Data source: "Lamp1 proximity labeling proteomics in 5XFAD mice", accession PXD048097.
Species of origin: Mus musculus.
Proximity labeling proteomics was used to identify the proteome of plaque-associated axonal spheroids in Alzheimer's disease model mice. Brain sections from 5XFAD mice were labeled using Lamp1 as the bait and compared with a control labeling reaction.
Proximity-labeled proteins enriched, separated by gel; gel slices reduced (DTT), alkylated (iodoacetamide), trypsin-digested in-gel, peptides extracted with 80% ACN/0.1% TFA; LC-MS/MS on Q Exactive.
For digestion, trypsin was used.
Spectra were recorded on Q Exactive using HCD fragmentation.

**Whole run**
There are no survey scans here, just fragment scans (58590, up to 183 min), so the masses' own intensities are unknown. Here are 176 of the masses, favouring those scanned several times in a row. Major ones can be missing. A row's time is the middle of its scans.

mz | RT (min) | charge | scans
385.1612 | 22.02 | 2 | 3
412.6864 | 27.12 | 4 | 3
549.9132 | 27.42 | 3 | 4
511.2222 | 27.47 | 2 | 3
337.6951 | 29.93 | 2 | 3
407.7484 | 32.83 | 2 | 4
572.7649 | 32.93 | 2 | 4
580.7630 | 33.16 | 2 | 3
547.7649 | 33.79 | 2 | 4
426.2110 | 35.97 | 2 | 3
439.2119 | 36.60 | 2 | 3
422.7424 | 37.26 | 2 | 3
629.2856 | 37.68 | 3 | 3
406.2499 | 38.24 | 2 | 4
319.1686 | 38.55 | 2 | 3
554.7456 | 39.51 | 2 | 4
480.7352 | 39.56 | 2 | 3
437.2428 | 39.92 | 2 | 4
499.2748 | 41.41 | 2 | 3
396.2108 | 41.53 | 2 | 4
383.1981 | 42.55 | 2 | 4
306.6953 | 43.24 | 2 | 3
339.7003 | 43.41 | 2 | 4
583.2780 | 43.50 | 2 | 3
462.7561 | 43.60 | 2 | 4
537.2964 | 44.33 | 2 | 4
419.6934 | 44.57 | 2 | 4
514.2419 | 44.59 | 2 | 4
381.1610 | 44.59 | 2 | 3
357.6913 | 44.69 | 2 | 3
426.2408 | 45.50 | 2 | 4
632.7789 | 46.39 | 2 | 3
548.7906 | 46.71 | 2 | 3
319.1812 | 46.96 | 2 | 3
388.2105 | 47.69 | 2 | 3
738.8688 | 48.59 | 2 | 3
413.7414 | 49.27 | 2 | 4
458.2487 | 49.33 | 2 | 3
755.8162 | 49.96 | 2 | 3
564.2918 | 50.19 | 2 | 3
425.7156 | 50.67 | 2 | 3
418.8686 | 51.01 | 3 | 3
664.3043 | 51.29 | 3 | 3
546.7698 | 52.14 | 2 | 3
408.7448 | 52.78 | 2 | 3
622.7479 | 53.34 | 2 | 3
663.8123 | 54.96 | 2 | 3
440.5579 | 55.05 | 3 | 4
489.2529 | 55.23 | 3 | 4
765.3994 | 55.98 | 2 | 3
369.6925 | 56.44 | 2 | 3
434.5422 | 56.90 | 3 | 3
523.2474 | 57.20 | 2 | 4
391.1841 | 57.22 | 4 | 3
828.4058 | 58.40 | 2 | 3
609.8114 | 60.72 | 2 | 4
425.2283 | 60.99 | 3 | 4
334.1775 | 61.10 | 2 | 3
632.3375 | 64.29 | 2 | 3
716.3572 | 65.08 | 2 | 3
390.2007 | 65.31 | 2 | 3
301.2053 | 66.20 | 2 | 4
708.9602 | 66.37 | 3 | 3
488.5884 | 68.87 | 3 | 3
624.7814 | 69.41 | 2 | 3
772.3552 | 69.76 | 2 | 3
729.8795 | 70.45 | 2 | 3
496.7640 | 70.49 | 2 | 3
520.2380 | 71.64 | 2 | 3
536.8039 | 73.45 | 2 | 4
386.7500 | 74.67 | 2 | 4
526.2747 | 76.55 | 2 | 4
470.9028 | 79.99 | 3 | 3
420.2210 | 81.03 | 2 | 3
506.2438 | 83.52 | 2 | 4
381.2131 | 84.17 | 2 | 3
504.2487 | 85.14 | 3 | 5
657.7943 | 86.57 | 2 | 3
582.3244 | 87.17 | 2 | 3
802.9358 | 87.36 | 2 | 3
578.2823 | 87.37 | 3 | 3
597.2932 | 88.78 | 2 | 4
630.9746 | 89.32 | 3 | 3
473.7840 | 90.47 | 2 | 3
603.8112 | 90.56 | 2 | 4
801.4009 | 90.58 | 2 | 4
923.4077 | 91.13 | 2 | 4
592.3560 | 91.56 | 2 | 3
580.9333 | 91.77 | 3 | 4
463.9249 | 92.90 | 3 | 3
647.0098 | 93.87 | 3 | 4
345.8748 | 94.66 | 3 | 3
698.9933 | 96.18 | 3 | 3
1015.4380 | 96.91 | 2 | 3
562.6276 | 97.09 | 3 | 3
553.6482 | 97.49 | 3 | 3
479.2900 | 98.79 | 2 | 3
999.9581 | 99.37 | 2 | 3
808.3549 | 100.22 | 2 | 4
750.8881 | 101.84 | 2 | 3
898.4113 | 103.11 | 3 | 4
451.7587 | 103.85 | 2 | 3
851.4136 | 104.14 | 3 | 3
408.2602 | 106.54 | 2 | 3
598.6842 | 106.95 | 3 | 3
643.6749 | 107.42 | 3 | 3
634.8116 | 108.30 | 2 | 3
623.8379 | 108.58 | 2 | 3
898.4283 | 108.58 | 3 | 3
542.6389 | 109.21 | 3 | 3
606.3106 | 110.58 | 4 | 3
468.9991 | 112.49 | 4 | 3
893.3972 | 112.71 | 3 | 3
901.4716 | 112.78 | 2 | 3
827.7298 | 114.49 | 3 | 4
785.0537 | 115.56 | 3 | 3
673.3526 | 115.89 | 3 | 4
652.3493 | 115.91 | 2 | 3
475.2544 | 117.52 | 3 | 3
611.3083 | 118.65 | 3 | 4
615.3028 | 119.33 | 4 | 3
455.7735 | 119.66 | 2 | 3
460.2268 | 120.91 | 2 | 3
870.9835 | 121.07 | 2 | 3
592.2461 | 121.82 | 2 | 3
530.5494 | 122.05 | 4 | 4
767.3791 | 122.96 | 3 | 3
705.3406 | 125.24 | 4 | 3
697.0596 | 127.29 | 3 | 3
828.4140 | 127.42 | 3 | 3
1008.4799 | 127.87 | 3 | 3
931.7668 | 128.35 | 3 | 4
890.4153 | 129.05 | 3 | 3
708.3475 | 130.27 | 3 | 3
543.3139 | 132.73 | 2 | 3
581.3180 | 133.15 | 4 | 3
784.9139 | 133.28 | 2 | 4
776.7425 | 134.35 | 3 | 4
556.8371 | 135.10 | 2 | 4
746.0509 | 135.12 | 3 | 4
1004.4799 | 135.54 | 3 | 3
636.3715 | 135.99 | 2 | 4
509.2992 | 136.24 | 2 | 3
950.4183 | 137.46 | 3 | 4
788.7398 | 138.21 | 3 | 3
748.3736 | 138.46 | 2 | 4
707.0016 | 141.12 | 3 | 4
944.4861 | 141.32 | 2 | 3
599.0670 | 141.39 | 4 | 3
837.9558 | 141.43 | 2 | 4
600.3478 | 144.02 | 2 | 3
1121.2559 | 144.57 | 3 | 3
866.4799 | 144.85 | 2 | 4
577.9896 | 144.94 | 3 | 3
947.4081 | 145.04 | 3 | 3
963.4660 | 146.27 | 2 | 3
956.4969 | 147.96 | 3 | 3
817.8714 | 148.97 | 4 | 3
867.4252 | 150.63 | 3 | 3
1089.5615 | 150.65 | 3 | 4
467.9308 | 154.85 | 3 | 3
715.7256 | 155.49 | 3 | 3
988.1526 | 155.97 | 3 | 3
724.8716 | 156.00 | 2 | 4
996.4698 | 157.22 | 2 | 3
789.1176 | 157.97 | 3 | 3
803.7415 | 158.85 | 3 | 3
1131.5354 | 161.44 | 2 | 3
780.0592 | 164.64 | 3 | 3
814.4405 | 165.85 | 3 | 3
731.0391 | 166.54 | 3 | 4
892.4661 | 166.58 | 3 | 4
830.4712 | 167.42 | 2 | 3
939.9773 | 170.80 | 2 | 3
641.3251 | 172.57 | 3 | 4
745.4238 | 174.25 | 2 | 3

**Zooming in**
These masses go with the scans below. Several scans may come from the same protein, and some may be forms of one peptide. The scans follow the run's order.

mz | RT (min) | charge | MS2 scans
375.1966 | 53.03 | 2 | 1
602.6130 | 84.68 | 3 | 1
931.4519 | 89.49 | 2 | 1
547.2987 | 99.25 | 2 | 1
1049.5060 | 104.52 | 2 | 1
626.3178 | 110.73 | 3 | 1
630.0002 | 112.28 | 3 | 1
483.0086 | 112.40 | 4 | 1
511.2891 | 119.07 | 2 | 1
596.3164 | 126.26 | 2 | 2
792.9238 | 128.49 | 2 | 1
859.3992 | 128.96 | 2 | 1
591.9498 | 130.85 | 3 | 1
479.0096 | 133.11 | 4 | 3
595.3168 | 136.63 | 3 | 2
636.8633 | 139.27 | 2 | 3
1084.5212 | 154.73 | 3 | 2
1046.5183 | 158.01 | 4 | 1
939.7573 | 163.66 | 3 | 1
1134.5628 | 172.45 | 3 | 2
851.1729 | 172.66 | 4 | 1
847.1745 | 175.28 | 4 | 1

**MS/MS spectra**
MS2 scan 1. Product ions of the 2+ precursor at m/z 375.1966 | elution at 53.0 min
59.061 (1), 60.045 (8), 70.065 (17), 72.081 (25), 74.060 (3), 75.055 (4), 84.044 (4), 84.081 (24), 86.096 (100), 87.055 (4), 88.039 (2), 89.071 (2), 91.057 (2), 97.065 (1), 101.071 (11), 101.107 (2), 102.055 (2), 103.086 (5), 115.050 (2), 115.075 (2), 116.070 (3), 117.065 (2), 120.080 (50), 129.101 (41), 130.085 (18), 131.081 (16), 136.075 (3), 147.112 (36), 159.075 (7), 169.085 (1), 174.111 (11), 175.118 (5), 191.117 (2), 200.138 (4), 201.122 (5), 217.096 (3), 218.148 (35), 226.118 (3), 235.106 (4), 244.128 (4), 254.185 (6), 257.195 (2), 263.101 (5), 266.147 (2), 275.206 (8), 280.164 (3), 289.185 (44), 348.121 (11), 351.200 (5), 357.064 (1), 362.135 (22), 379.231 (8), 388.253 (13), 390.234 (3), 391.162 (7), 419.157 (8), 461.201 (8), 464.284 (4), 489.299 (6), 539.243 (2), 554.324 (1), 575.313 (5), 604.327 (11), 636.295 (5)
Fragment annotation:
- y1, 147.112
- y2, 218.148
- y3, 289.185
- y4, 388.253
- y5, 539.243
- y6, 636.295
- b3, 362.135
- b4, 461.201
- y1-H2O, 129.101
- y1-NH3, 130.085
- y2-H2O, 200.138
- y2-NH3, 201.122
- internal PC[+47.9847]V, 348.121
- internal PC[+47.9847]VA, 419.157
- immonium P, 70.065
- immonium V, 72.081
- immonium K-NH3, 84.081
- immonium L/I, 86.096
- immonium K, 101.107
Proposed peptide: LPC[+47.9847]VAAK
Estimated confidence: 90%

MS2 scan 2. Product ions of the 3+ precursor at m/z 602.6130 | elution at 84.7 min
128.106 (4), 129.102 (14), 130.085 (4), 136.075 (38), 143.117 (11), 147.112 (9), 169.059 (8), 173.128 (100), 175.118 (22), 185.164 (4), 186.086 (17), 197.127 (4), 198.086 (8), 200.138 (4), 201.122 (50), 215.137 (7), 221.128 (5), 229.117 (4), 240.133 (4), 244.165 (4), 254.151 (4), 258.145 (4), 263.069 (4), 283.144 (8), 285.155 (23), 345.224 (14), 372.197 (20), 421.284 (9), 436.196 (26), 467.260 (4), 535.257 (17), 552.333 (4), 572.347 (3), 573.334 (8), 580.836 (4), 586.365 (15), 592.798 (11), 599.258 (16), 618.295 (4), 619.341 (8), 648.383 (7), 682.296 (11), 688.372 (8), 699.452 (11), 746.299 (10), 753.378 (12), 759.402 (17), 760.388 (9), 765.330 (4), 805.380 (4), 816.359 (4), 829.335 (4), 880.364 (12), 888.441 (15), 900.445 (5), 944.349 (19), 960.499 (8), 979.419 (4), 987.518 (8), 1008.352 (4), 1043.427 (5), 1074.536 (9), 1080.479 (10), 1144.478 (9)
Fragment annotation:
- y1, 175.118
- y4, 436.196
- y5, 599.258
- y8, 1008.352
- b2, 201.122
- y4-CH4SO, 372.197
- y5-CH4SO, 535.257
- y7-CH4SO, 829.335
- y8-CH4SO, 944.349
- y9-CH4SO, 1043.427
- y10-CH4SO, 1144.478
- b5-H2O, 467.260
- a2, 173.128
- internal VGQ, 285.155
- immonium Y, 136.075
Proposed peptide: TVVGQITVDMM[+31.9898]YGGM[+15.9949]R
Estimated confidence: 20%
Other contenders: TVVGQITVDM[+31.9898]MYGGM[+15.9949]R (prob. 20%); none of these (prob. 60%)
The doubt is over which residue is modified.

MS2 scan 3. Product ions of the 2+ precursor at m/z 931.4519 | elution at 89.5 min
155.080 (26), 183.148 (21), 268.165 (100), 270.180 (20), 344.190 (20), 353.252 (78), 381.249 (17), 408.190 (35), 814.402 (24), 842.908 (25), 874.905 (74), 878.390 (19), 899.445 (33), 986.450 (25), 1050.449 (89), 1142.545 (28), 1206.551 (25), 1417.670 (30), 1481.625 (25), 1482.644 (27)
Fragment annotation:
- y4, 408.190
- y11, 1050.449
- y19++, 874.905
- b3, 268.165
- b4, 381.249
- y4-CH4SO, 344.190
- y9-CH4SO, 814.402
- y11-CH4SO, 986.450
- y13-CH4SO, 1142.545
- y19-CH4SO++, 842.908
- a2, 183.148
- a4, 353.252
- precursor-CH4SO++, 899.445
- internal PG, 155.080
Proposed peptide: IPGISSTGVGDGGNELGM[+15.9949]GK
Estimated confidence: 90%

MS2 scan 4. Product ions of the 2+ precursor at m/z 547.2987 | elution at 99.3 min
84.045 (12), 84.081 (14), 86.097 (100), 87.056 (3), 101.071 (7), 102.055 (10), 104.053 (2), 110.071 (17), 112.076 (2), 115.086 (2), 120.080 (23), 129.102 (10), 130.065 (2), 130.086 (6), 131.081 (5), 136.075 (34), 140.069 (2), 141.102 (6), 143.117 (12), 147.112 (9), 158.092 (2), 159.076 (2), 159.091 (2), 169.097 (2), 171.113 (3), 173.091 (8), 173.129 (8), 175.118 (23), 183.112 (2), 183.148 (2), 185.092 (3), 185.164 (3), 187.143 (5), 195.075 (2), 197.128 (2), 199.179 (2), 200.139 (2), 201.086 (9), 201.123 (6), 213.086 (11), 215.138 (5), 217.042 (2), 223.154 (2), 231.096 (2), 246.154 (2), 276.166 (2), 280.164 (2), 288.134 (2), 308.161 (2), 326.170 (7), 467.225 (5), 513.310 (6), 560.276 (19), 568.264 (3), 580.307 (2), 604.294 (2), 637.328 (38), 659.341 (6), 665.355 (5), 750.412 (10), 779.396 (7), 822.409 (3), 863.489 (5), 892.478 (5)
Fragment annotation:
- y1, 175.118
- y3, 467.225
- y4, 580.307
- y5, 637.328
- y6, 750.412
- y7, 863.489
- b2, 231.096
- y1-NH3, 158.092
- b2-H2O, 213.086
- b3-H2O, 326.170
- a1, 102.055
- internal IG-CO, 143.117
- internal IG, 171.113
- internal TL-CO, 187.143
- internal TL-H2O, 197.128
- internal TL, 215.138
- immonium E-H2O, 84.045
- immonium L/I, 86.097
- immonium Y, 136.075
Proposed peptide: ETLIGIYER
Estimated confidence: 99%

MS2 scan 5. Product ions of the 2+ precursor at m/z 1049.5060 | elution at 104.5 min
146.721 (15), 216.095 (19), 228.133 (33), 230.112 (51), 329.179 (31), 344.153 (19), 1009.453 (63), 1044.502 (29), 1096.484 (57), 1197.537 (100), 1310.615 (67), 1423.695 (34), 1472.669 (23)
Fragment annotation:
- y8, 1009.453
- y9, 1096.484
- y11, 1310.615
- y12, 1423.695
Proposed peptide: RGSWSTLTLSHAHEVC[+57.0215]Q[+0.9840]K
Estimated confidence: 50%
Other contenders: none of these (prob. 50%)

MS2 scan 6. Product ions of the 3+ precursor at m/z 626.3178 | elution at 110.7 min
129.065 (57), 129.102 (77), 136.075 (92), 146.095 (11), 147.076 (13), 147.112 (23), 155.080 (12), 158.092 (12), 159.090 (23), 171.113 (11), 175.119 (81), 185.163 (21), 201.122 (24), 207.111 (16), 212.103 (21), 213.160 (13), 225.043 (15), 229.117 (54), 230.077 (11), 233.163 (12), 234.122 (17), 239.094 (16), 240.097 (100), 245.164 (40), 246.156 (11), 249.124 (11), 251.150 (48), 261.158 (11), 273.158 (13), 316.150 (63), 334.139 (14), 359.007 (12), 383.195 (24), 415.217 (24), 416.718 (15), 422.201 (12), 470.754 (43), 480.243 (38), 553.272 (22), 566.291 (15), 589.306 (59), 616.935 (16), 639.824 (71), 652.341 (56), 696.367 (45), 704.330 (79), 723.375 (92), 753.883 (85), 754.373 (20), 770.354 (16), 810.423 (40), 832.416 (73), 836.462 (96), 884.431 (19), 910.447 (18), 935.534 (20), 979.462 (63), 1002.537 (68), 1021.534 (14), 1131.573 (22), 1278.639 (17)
Fragment annotation:
- y1, 175.119
- y5, 589.306
- y6, 704.330
- y7, 832.416
- y7++, 416.718
- y9, 1002.537
- y10, 1131.573
- y10++, 566.291
- y11, 1278.639
- y11++, 639.824
- y12++, 696.367
- y13++, 753.883
- y14++, 810.423
- y1-NH3, 158.092
- b2-H2O, 240.097
- internal FEG, 334.139
Proposed peptide: EQIDIFEGIKDSQAQR
Estimated confidence: 99%

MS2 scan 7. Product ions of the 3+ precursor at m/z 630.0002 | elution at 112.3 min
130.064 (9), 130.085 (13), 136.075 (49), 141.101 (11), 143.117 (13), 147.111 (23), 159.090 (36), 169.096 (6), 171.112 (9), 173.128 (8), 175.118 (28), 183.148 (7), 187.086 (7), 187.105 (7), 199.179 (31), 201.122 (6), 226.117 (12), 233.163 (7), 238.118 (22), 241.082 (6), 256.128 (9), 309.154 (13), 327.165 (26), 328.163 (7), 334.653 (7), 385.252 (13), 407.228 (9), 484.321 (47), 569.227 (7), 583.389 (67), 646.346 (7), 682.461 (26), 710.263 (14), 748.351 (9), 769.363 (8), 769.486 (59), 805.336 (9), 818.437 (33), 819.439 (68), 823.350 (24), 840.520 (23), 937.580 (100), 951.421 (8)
Fragment annotation:
- y1, 175.118
- y3, 385.252
- y4, 484.321
- y5, 583.389
- y6, 682.461
- y7, 769.486
- y8, 840.520
- y9, 937.580
- b7, 710.263
- b8, 823.350
- b9, 951.421
- b8-H2O, 805.336
- internal PA-CO, 141.101
- internal GL-CO, 143.117
- internal PA, 169.096
- internal GL, 171.112
- internal SV, 187.105
- internal QP, 226.117
- internal PAS-H2O, 238.118
- internal PAS, 256.128
Proposed peptide: TSSM[+15.9949]TEGLQPASVVVLPR
Estimated confidence: 99%

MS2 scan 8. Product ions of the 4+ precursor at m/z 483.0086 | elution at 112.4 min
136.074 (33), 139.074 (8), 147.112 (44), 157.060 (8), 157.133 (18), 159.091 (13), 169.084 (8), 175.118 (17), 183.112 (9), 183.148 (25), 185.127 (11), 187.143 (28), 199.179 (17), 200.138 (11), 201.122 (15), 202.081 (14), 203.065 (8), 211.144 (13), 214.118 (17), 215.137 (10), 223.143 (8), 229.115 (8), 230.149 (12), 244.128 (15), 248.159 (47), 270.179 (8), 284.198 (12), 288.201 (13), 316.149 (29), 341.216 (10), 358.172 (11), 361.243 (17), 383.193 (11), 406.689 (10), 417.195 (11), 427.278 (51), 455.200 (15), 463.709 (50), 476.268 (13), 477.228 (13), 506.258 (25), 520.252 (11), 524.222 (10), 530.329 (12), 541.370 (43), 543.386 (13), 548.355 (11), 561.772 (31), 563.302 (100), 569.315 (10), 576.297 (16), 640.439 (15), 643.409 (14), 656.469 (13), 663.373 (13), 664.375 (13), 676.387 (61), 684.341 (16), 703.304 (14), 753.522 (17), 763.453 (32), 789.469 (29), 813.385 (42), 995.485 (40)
Fragment annotation:
- y1, 147.112
- y2, 248.159
- y3, 361.243
- y4, 476.268
- y5, 563.302
- y6, 676.387
- y7, 789.469
- b2, 244.128
- b4, 358.172
- b8++, 406.689
- b9++, 463.709
- b10++, 520.252
- y2-H2O, 230.149
- b9-NH3++, 455.200
- b11-H2O++, 561.772
- internal LSD, 316.149
- internal SDIT, 417.195
Proposed peptide: KN[+0.9840]GGLGHM[+15.9949]NITLLSDITK
Estimated confidence: 95%

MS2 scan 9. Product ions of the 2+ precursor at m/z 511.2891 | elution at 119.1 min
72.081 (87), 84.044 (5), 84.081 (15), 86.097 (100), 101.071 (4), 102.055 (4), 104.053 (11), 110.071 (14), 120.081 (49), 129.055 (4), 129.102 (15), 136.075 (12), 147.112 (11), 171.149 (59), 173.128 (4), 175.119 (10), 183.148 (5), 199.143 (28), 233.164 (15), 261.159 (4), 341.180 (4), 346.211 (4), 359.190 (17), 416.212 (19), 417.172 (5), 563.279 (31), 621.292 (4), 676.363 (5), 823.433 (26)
Fragment annotation:
- y1, 147.112
- y3, 359.190
- y4, 416.212
- y5, 563.279
- y6, 676.363
- y7, 823.433
- b2, 199.143
- b3, 346.211
- y1-H2O, 129.102
- y3-H2O, 341.180
- a2, 171.149
- internal FI-CO, 233.164
- internal FI, 261.159
- internal FGPD, 417.172
- immonium V, 72.081
- immonium K-NH3, 84.081
- immonium L/I, 86.097
- immonium F, 120.081
Proposed peptide: VVFIFGPDK
Estimated confidence: 99%

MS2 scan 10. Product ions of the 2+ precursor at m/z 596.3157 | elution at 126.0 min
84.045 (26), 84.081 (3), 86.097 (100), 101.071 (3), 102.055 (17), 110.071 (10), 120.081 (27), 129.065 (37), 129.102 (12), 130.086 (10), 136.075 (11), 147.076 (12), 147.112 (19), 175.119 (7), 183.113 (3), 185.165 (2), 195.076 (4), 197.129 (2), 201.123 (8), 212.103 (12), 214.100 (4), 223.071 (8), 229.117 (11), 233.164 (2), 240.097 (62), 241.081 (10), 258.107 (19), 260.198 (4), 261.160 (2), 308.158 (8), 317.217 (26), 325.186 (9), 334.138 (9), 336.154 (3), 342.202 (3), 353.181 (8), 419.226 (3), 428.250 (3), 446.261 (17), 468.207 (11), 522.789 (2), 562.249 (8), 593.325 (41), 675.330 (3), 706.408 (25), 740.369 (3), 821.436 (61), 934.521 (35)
Against scan 6, the neutral mass is about 685.31 Da lighter. Moved by the same mass: that scan's y9 to 317.217 (y3 here), y10 to 446.261 (y4 here), y11 to 593.325 (y5 here).
Fragment annotation:
- y1, 147.112
- y2, 260.198
- y3, 317.217
- y4, 446.261
- y5, 593.325
- y6, 706.408
- y7, 821.436
- y8, 934.521
- b2, 258.107
- y1-H2O, 129.102
- y1-NH3, 130.086
- y4-H2O, 428.250
- y9-H2O++, 522.789
- b2-H2O, 240.097
- b2-NH3, 241.081
- b3-H2O, 353.181
- b4-H2O, 468.207
- a1, 102.055
- internal ID-CO, 201.123
- internal ID, 229.117
- internal IF-CO, 233.164
- internal IF, 261.160
- internal FEG, 334.138
- internal IDI, 342.202
- immonium E-H2O, 84.045
- immonium K-NH3, 84.081
- immonium L/I, 86.097
- immonium Q, 101.071
- immonium F, 120.081
Proposed peptide: EQIDIFEGIK
Estimated confidence: 99%

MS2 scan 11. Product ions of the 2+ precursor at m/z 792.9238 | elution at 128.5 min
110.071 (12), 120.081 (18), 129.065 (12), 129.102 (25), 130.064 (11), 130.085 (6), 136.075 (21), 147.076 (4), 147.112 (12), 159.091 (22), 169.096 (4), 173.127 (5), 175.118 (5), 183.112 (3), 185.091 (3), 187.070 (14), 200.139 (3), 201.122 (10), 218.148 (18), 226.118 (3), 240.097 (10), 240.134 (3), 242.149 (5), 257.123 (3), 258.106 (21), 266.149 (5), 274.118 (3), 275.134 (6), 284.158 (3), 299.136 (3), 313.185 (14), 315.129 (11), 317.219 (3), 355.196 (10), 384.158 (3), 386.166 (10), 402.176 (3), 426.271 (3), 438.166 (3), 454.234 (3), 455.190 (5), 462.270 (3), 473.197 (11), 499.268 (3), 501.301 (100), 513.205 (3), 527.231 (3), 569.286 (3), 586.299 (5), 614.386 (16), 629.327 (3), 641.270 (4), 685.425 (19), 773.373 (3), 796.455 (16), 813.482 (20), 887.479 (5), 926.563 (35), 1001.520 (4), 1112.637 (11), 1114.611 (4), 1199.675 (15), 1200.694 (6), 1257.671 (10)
Fragment annotation:
- y1, 147.112
- y2, 218.148
- y3, 317.219
- y5, 501.301
- y6, 614.386
- y7, 685.425
- y8, 813.482
- y9, 926.563
- y10, 1112.637
- y11, 1199.675
- b2, 129.065
- b3, 258.106
- b4, 386.166
- b5, 473.197
- y1-H2O, 129.102
- y1-NH3, 130.085
- y2-H2O, 200.139
- y2-NH3, 201.122
- y8-NH3, 796.455
- b3-H2O, 240.097
- b5-H2O, 455.190
- b6-H2O, 641.270
- internal PS, 185.091
- internal GE, 187.070
- internal IQ, 242.149
- internal PSV-H2O, 266.149
- internal SW, 274.118
- internal PSV, 284.158
- internal IQA, 313.185
- internal GEQ, 315.129
- internal PSVA, 355.196
- internal QSW, 402.176
- internal IQAL, 426.271
- internal WIQA, 499.268
- immonium W, 159.091
Proposed peptide: AGEQSWIQALPSVAK
Estimated confidence: 99%

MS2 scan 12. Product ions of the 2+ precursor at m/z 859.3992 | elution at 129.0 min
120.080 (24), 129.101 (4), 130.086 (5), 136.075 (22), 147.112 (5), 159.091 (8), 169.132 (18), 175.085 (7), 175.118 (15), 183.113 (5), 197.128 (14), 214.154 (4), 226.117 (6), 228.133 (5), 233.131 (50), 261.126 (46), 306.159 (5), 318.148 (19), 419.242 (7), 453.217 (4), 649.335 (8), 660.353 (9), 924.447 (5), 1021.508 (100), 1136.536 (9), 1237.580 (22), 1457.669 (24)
Fragment annotation:
- y1, 175.118
- y2, 306.159
- y3, 419.242
- y5, 649.335
- y7, 924.447
- y8, 1021.508
- y9, 1136.536
- y10, 1237.580
- y12, 1457.669
- b2, 261.126
- b3, 318.148
- b2-CH4SO, 197.128
- a2, 233.131
- internal PQ, 226.117
- immonium F, 120.080
- immonium Y, 136.075
Proposed peptide: M[+15.9949]LGYTDPQFTELMR
Estimated confidence: 99%

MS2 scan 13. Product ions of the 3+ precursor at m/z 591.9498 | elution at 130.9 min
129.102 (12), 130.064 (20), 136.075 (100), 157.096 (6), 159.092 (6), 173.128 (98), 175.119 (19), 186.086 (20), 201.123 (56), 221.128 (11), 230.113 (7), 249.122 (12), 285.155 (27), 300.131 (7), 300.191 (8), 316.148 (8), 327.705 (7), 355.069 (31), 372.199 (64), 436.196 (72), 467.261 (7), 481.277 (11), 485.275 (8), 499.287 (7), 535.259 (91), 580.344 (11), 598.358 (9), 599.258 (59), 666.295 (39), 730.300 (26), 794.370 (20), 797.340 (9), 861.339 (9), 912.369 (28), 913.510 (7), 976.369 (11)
Fragment annotation:
- y1, 175.119
- y4, 436.196
- y5, 599.258
- y5++, 300.131
- y6, 730.300
- y7, 861.339
- y8, 976.369
- b2, 201.123
- b3, 300.191
- b5, 485.275
- b6, 598.358
- b9, 913.510
- y4-CH4SO, 372.199
- y5-CH4SO, 535.259
- y7-CH4SO, 797.340
- y8-CH4SO, 912.369
- b5-H2O, 467.261
- b6-H2O, 580.344
- a2, 173.128
- internal VG-CO, 129.102
- internal VG, 157.096
- internal GQ, 186.086
- internal VGQ, 285.155
- internal TVD, 316.148
- immonium Y, 136.075
Proposed peptide: TVVGQITVDMMYGGM[+15.9949]R
Estimated confidence: 99%

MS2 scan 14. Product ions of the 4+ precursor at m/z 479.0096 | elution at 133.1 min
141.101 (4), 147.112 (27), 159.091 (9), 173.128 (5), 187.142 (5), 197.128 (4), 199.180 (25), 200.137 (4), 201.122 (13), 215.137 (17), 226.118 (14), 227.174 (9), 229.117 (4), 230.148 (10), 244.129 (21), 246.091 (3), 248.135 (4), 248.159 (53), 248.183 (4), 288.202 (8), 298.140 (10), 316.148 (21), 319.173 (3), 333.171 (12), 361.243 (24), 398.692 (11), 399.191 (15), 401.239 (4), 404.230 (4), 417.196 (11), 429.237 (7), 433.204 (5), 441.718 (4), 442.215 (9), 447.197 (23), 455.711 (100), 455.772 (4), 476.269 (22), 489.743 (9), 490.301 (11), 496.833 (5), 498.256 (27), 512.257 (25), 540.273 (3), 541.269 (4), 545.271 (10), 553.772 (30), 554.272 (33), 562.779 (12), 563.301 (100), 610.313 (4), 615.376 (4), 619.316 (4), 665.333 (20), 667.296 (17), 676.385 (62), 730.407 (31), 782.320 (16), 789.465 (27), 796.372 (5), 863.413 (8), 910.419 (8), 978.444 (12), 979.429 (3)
Relative to scan 8, this peptide measures about 16.00 Da lighter. The peaks in common include scan 8's b2, y1, y2, y3, y4, y5, y6 and y7. Shifted by that mass, divided by the ion's charge: that scan's b8++ to 398.692, b9++ to 455.711, b10++ to 512.257.
Fragment annotation:
- y1, 147.112
- y2, 248.159
- y3, 361.243
- y4, 476.269
- y5, 563.301
- y6, 676.385
- y7, 789.465
- b2, 244.129
- b7, 665.333
- b7++, 333.171
- b8, 796.372
- b8++, 398.692
- b9, 910.419
- b9++, 455.711
- b10++, 512.257
- b11++, 562.779
- b12++, 619.316
- y2-H2O, 230.148
- b2-H2O, 226.118
- b9-NH3++, 447.197
- b11-H2O++, 553.772
- b12-H2O++, 610.313
- internal LS-CO, 173.128
- internal IT-CO, 187.142
- internal IT-H2O, 197.128
- internal LL-CO, 199.180
- internal LS, 201.122
- internal IT, 215.137
- internal LL, 227.174
- internal DI, 229.117
- internal MN, 246.091
- internal LSD-H2O, 298.140
- internal LSD, 316.148
- internal SDIT, 417.196
- b11-H2O++ M+1, 554.272
Proposed peptide: KN[+0.9840]GGLGHMNITLLSDITK
Estimated confidence: 95%

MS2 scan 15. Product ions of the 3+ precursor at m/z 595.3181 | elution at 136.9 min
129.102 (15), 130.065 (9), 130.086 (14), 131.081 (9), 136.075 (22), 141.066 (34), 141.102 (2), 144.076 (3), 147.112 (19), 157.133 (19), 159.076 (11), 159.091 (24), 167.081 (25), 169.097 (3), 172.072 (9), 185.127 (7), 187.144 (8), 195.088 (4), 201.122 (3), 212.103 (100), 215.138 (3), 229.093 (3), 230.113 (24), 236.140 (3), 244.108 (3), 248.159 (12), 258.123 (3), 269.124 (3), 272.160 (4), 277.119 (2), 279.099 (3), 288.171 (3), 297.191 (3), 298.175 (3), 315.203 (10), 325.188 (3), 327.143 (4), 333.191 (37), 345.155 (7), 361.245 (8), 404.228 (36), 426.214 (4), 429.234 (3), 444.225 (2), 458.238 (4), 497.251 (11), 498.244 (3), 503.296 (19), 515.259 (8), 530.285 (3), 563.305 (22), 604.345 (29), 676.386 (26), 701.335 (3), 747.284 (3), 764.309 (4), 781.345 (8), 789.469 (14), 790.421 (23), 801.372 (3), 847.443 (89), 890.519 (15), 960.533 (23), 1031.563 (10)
Compared with scan 14, the neutral mass is about 129.08 Da lighter. Recurring here: scan 14's y1, y2, y3, y5, y6 and y7. Moved by the same mass, divided by the ion's charge: that scan's b9 to 781.345 (b8 here), b11++ to 498.244 (b10++ here).
Fragment annotation:
- y1, 147.112
- y2, 248.159
- y3, 361.245
- y5, 563.305
- y6, 676.386
- y7, 789.469
- y8, 890.519
- b2, 172.072
- b3, 229.093
- b8, 781.345
- b10++, 498.244
- y1-H2O, 129.102
- y1-NH3, 130.086
- b8-NH3, 764.309
- a2, 144.076
Proposed peptide: NGGLGHMNITLLSDITK
Estimated confidence: 99%

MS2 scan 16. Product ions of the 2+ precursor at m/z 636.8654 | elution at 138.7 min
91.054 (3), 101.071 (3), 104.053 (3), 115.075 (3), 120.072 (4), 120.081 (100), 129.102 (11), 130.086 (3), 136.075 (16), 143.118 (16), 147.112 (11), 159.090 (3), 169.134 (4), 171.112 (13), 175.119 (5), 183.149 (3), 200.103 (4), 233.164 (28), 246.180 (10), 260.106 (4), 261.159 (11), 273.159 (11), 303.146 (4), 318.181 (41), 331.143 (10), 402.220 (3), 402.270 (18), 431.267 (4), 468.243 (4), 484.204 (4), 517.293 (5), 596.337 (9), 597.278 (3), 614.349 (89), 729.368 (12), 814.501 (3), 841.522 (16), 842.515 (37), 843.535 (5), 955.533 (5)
Fragment annotation:
- y1, 147.112
- y2, 246.180
- y4, 402.270
- y5, 517.293
- y6, 614.349
- y7, 729.368
- y9, 955.533
- b2, 171.112
- b3, 318.181
- b4, 431.267
- y1-H2O, 129.102
- y1-NH3, 130.086
- a2, 143.118
- internal LF-CO, 233.164
- internal LF, 261.159
- internal PN[+0.9840]GVV, 468.243
- immonium F, 120.081
Proposed peptide: GLFIIDPN[+0.9840]GVVK
Estimated confidence: 99%

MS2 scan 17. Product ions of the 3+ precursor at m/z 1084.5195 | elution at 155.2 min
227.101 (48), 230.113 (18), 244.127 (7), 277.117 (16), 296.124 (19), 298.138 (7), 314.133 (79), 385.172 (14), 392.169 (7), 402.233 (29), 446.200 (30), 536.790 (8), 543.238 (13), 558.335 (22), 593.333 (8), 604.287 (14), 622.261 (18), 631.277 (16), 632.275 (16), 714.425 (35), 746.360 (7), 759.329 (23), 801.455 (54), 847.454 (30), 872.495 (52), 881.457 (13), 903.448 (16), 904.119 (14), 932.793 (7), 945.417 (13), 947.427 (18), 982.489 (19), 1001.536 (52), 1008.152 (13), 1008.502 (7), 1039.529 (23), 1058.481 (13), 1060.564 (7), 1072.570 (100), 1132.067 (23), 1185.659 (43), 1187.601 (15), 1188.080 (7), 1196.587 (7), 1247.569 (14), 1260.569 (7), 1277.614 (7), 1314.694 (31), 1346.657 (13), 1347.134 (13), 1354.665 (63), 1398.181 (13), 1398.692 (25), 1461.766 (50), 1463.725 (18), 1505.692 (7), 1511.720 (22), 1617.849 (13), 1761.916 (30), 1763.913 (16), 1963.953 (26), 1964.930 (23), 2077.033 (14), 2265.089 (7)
Fragment annotation:
- y4, 402.233
- y5, 558.335
- y7, 714.425
- y8, 801.455
- y9, 872.495
- y10, 1001.536
- y11, 1072.570
- y11++, 536.790
- y12, 1185.659
- y12++, 593.333
- y13, 1314.694
- y14, 1461.766
- y16, 1617.849
- y18, 1761.916
- y18++, 881.457
- y20, 1963.953
- y20++, 982.489
- y21, 2077.033
- y22++, 1132.067
- y24++, 1277.614
- y26++, 1354.665
- y27++, 1398.181
- b3, 230.113
- b6, 543.238
- internal PE, 227.101
- internal SGV, 244.127
- internal FE, 277.117
- internal PES-H2O, 296.124
- internal APE, 298.138
- internal PES, 314.133
- internal APES, 385.172
- internal PGYQ, 446.200
- y27++ M+1, 1398.692
Proposed peptide: SAAPESPGYQWLSDGSGVFEIAEASGVRPGTK at M+1
Estimated confidence: 55%
Other contenders: SAAPESPGYQ[+0.9840]WLSDGSGVFEIAEASGVRPGTK (prob. 30%); none of these (prob. 15%)
The extra dalton could be deamidation or an isotope peak.

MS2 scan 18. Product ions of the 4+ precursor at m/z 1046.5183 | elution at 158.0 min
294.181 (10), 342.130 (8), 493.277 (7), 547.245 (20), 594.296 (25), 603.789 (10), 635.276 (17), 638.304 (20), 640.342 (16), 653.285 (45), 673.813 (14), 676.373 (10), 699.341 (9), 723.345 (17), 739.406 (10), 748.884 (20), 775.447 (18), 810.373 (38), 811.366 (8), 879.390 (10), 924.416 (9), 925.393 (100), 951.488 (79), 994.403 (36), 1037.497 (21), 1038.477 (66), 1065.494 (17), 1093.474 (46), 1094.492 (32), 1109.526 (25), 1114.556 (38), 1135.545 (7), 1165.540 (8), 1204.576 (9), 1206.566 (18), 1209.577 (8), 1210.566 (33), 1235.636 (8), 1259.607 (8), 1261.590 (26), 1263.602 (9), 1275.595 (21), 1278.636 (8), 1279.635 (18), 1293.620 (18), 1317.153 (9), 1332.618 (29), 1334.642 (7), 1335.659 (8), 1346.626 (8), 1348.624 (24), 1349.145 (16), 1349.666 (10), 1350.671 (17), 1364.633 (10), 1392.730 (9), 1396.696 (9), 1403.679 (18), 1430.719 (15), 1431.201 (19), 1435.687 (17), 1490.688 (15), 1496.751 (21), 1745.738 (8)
Fragment annotation:
- y5, 594.296
- y6, 723.345
- y7, 810.373
- y8, 925.393
- y9, 1038.477
- y10, 1109.526
- y11, 1210.566
- b7, 676.373
- b8, 775.447
- b12, 1235.636
- b13, 1349.666
- b14, 1496.751
- b14++, 748.884
- b23++, 1259.607
- b27++, 1430.719
- y25-NH3++, 1335.659
- b25-H2O++, 1350.671
Proposed peptide: AALPSHVVTMLDNFPTNLHPM[+15.9949]SQLSAAITALN[+0.9840]SESNFAR
Estimated confidence: 80%
Other contenders: none of these (prob. 20%)

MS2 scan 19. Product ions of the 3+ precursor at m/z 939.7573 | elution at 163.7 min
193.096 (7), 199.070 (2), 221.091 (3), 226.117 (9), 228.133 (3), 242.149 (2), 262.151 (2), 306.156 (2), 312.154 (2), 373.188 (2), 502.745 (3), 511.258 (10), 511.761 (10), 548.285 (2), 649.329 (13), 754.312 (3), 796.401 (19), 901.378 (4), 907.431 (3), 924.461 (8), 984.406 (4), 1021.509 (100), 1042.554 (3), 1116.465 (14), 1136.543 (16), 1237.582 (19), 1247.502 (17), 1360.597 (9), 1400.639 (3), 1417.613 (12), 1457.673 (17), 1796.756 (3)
Relative to scan 12, the neutral mass is about 1099.47 Da heavier. Recurring here: that scan's y2, y5, y7, y8, y9, y10 and y12. Moved by the same mass: scan 12's b2 to 1360.597 (b11 here), b3 to 1417.613 (b12 here).
Fragment annotation:
- y2, 306.156
- y4, 548.285
- y5, 649.329
- y6, 796.401
- y7, 924.461
- y8, 1021.509
- y8++, 511.258
- y9, 1136.543
- y10, 1237.582
- y11, 1400.639
- y12, 1457.673
- b6, 754.312
- b7, 901.378
- b9, 1116.465
- b10, 1247.502
- b11, 1360.597
- b12, 1417.613
- b15, 1796.756
- y7-NH3, 907.431
- y8-NH3++, 502.745
- b8-H2O, 984.406
- internal GY-CO, 193.096
- internal GY, 221.091
- internal PQ, 226.117
- internal PQF, 373.188
- y8++ M+1, 511.761
Proposed peptide: LDWSHN[+0.9840]FTNMLGYTDPQFTELMR
Estimated confidence: 90%

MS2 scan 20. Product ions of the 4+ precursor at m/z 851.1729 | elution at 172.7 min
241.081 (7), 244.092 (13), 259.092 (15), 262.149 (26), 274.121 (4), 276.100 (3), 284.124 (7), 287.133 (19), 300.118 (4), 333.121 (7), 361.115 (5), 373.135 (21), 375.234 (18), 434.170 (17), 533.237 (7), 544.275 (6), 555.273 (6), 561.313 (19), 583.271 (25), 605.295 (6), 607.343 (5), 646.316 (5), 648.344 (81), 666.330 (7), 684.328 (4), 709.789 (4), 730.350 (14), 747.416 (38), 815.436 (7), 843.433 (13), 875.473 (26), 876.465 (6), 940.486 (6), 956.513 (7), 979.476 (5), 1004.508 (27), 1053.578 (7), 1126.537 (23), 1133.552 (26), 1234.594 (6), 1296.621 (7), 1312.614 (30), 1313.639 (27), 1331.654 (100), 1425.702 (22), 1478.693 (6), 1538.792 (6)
Fragment annotation:
- y2, 262.149
- y3, 375.234
- y4, 561.313
- y5, 648.344
- y6, 747.416
- y7, 875.473
- y8, 1004.508
- y9, 1133.552
- y10, 1234.594
- y11, 1331.654
- y11++, 666.330
- y12, 1478.693
- b3, 244.092
- b4, 373.135
- b6, 583.271
- b10, 979.476
- b11, 1126.537
- b12, 1312.614
- b13, 1425.702
- b14, 1538.792
- y11-H2O, 1313.639
- a6, 555.273
- internal EE-H2O, 241.081
- internal EE, 259.092
- internal QM[+15.9949], 276.100
- internal PEG, 284.124
- internal TGQ, 287.133
- internal GQM[+15.9949], 333.121
- internal TGQM[+15.9949], 434.170
- internal PEGLF, 544.275
- internal PLPEGL, 607.343
- internal PEGLFW, 730.350
Proposed peptide: GGEEPLPEGLFWLLVTGQM[+15.9949]PTEEQVSWLSR
Estimated confidence: 99%

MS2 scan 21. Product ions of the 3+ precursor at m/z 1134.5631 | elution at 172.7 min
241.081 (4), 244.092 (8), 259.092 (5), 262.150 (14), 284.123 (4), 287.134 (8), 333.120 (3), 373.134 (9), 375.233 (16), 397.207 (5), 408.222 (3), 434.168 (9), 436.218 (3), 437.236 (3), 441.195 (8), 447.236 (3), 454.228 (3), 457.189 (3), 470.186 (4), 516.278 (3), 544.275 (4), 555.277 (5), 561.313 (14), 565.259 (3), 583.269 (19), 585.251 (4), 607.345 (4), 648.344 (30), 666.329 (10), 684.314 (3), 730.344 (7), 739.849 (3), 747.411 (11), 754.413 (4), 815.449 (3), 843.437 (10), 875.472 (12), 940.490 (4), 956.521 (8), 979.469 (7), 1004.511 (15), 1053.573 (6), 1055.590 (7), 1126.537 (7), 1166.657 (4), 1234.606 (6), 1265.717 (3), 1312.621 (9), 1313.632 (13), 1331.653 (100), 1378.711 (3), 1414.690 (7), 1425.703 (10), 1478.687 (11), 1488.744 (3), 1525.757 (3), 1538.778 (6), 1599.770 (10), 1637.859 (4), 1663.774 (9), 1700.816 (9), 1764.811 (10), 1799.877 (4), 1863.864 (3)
Same neutral mass as scan 20, at another charge and at about the same time. Recurring here: that scan's y5, y6, y7, y8, y10, y11, y11++ and y12.
Fragment annotation:
- y2, 262.150
- y3, 375.233
- y4, 561.313
- y5, 648.344
- y6, 747.411
- y7, 875.472
- y8, 1004.511
- y10, 1234.606
- y11, 1331.653
- y11++, 666.329
- y12, 1478.687
- y12++, 739.849
- y14, 1663.774
- y15, 1764.811
- b3, 244.092
- b4, 373.134
- b5, 470.186
- b6, 583.269
- b10, 979.469
- b11, 1126.537
- b12, 1312.621
- b13, 1425.703
- b14, 1538.778
- b15, 1637.859
- y11-H2O, 1313.632
- y12-CH4SO, 1414.690
- y14-CH4SO, 1599.770
- y15-CH4SO, 1700.816
- y16-CH4SO, 1799.877
- b6-H2O, 565.259
- a6, 555.277
- internal EE-H2O, 241.081
- internal EE, 259.092
- internal PEG, 284.123
- internal TGQ, 287.134
- internal GQM[+15.9949], 333.120
- internal LPEG, 397.207
- internal TGQM[+15.9949], 434.168
- internal EPLP, 437.236
- internal LFW, 447.236
- internal PTEE, 457.189
- internal PEGLF, 544.275
- internal PTEEQ, 585.251
- internal PLPEGL, 607.345
- internal PTEEQV, 684.314
Proposed peptide: GGEEPLPEGLFWLLVTGQM[+15.9949]PTEEQVSWLSR
Estimated confidence: 99%

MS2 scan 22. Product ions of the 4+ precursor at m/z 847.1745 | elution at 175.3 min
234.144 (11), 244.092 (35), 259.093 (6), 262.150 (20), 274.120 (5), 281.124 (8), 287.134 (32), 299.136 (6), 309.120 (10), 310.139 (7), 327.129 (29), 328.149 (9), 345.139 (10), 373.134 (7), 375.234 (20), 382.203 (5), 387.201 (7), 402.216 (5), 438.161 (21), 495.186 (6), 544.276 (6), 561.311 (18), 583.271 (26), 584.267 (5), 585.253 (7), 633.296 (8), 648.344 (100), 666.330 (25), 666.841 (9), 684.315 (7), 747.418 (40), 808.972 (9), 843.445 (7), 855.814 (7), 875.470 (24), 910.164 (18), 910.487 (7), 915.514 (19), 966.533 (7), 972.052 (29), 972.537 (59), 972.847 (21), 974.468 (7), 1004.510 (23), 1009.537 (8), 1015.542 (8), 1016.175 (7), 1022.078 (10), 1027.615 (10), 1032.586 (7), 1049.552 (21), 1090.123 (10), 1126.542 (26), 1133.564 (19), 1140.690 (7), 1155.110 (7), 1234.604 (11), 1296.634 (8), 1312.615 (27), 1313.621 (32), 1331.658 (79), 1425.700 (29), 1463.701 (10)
Compared with scan 20, the neutral mass is about 15.99 Da lighter. Recurring here: scan 20's y5, y6, y7, y8, y9, y10, y11 and y11++.
Fragment annotation:
- y2, 262.150
- y3, 375.234
- y4, 561.311
- y5, 648.344
- y6, 747.418
- y7, 875.470
- y8, 1004.510
- y9, 1133.564
- y10, 1234.604
- y11, 1331.658
- y11++, 666.330
- b3, 244.092
- b4, 373.134
- b6, 583.271
- b11, 1126.542
- b12, 1312.615
- b13, 1425.700
- a4, 345.139
- internal EE, 259.093
- internal SW, 274.120
- internal TGQ, 287.134
- internal PTE-H2O, 310.139
- internal PTE, 328.149
- internal SWL, 387.201
- internal PEGLF, 544.276
- internal PTEEQ, 585.253
- internal PTEEQV, 684.315
- b12 M+1, 1313.621
Proposed peptide: GGEEPLPEGLFWLLVTGQMPTEEQVSWLSR
Estimated confidence: 99%

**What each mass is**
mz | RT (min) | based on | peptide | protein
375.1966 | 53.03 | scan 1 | LPC[+47.9847]VAAK | Cs
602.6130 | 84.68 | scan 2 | TVVGQITVDMM[+31.9898]YGGM[+15.9949]R (only a guess) | Cs, if the peptide is right
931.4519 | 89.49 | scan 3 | IPGISSTGVGDGGNELGM[+15.9949]GK | Dglucy
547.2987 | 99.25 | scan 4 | ETLIGIYER | Iqsec1
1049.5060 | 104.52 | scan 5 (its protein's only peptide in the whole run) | RGSWSTLTLSHAHEVC[+57.0215]Q[+0.9840]K (uncertain) | Dlgap4, if the peptide is right (rests on one peptide)
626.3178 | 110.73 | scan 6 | EQIDIFEGIKDSQAQR | Suclg2
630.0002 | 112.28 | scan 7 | TSSM[+15.9949]TEGLQPASVVVLPR | Dglucy
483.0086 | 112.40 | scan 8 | KN[+0.9840]GGLGHM[+15.9949]NITLLSDITK | Prdx3
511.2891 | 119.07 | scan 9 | VVFIFGPDK | Prdx6
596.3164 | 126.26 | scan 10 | EQIDIFEGIK | Suclg2
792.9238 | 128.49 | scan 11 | AGEQSWIQALPSVAK | Dglucy
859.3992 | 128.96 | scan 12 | M[+15.9949]LGYTDPQFTELMR | Cs
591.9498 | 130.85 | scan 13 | TVVGQITVDMMYGGM[+15.9949]R | Cs
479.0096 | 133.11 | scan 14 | KN[+0.9840]GGLGHMNITLLSDITK | Prdx3
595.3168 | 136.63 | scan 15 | NGGLGHMNITLLSDITK | Prdx3
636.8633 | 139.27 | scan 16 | GLFIIDPN[+0.9840]GVVK | Prdx3
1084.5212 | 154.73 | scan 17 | SAAPESPGYQWLSDGSGVFEIAEASGVRPGTK at M+1 (uncertain) | Trap1
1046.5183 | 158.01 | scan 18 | AALPSHVVTMLDNFPTNLHPM[+15.9949]SQLSAAITALN[+0.9840]SESNFAR (uncertain) | Cs, if the peptide is right
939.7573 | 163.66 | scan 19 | LDWSHN[+0.9840]FTNMLGYTDPQFTELMR | Cs
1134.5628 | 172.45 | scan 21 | GGEEPLPEGLFWLLVTGQM[+15.9949]PTEEQVSWLSR | Cs
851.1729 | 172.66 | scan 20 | GGEEPLPEGLFWLLVTGQM[+15.9949]PTEEQVSWLSR | Cs
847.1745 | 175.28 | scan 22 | GGEEPLPEGLFWLLVTGQMPTEEQVSWLSR | Cs

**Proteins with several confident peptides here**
- Scans 1, 12, 13, 19, 20, 21 and 22: 5 peptides of Citrate synthase, mitochondrial (Cs, Q9CZU6). These scans cover residues 58-73, 110-139, 209-215 and 234-256 of its 464 residues. Scans 2 and 18 may belong here too.
- Scans 3, 7 and 11: 3 peptides of D-glutamate cyclase, mitochondrial (Dglucy, Q8BH86). These scans cover residues 27-44, 471-490 and 554-568 of its 617 residues.
- Scans 6 and 10: 2 peptides of Succinate--CoA ligase [GDP-forming] subunit beta, mitochondrial (Suclg2, Q9Z2I8). These scans cover residues 192-207 of its 433 residues.
- Scans 8, 14, 15 and 16: 3 peptides of Thioredoxin-dependent peroxide reductase, mitochondrial (Prdx3, P20108). These scans cover residues 150-167 and 186-197 of its 257 residues.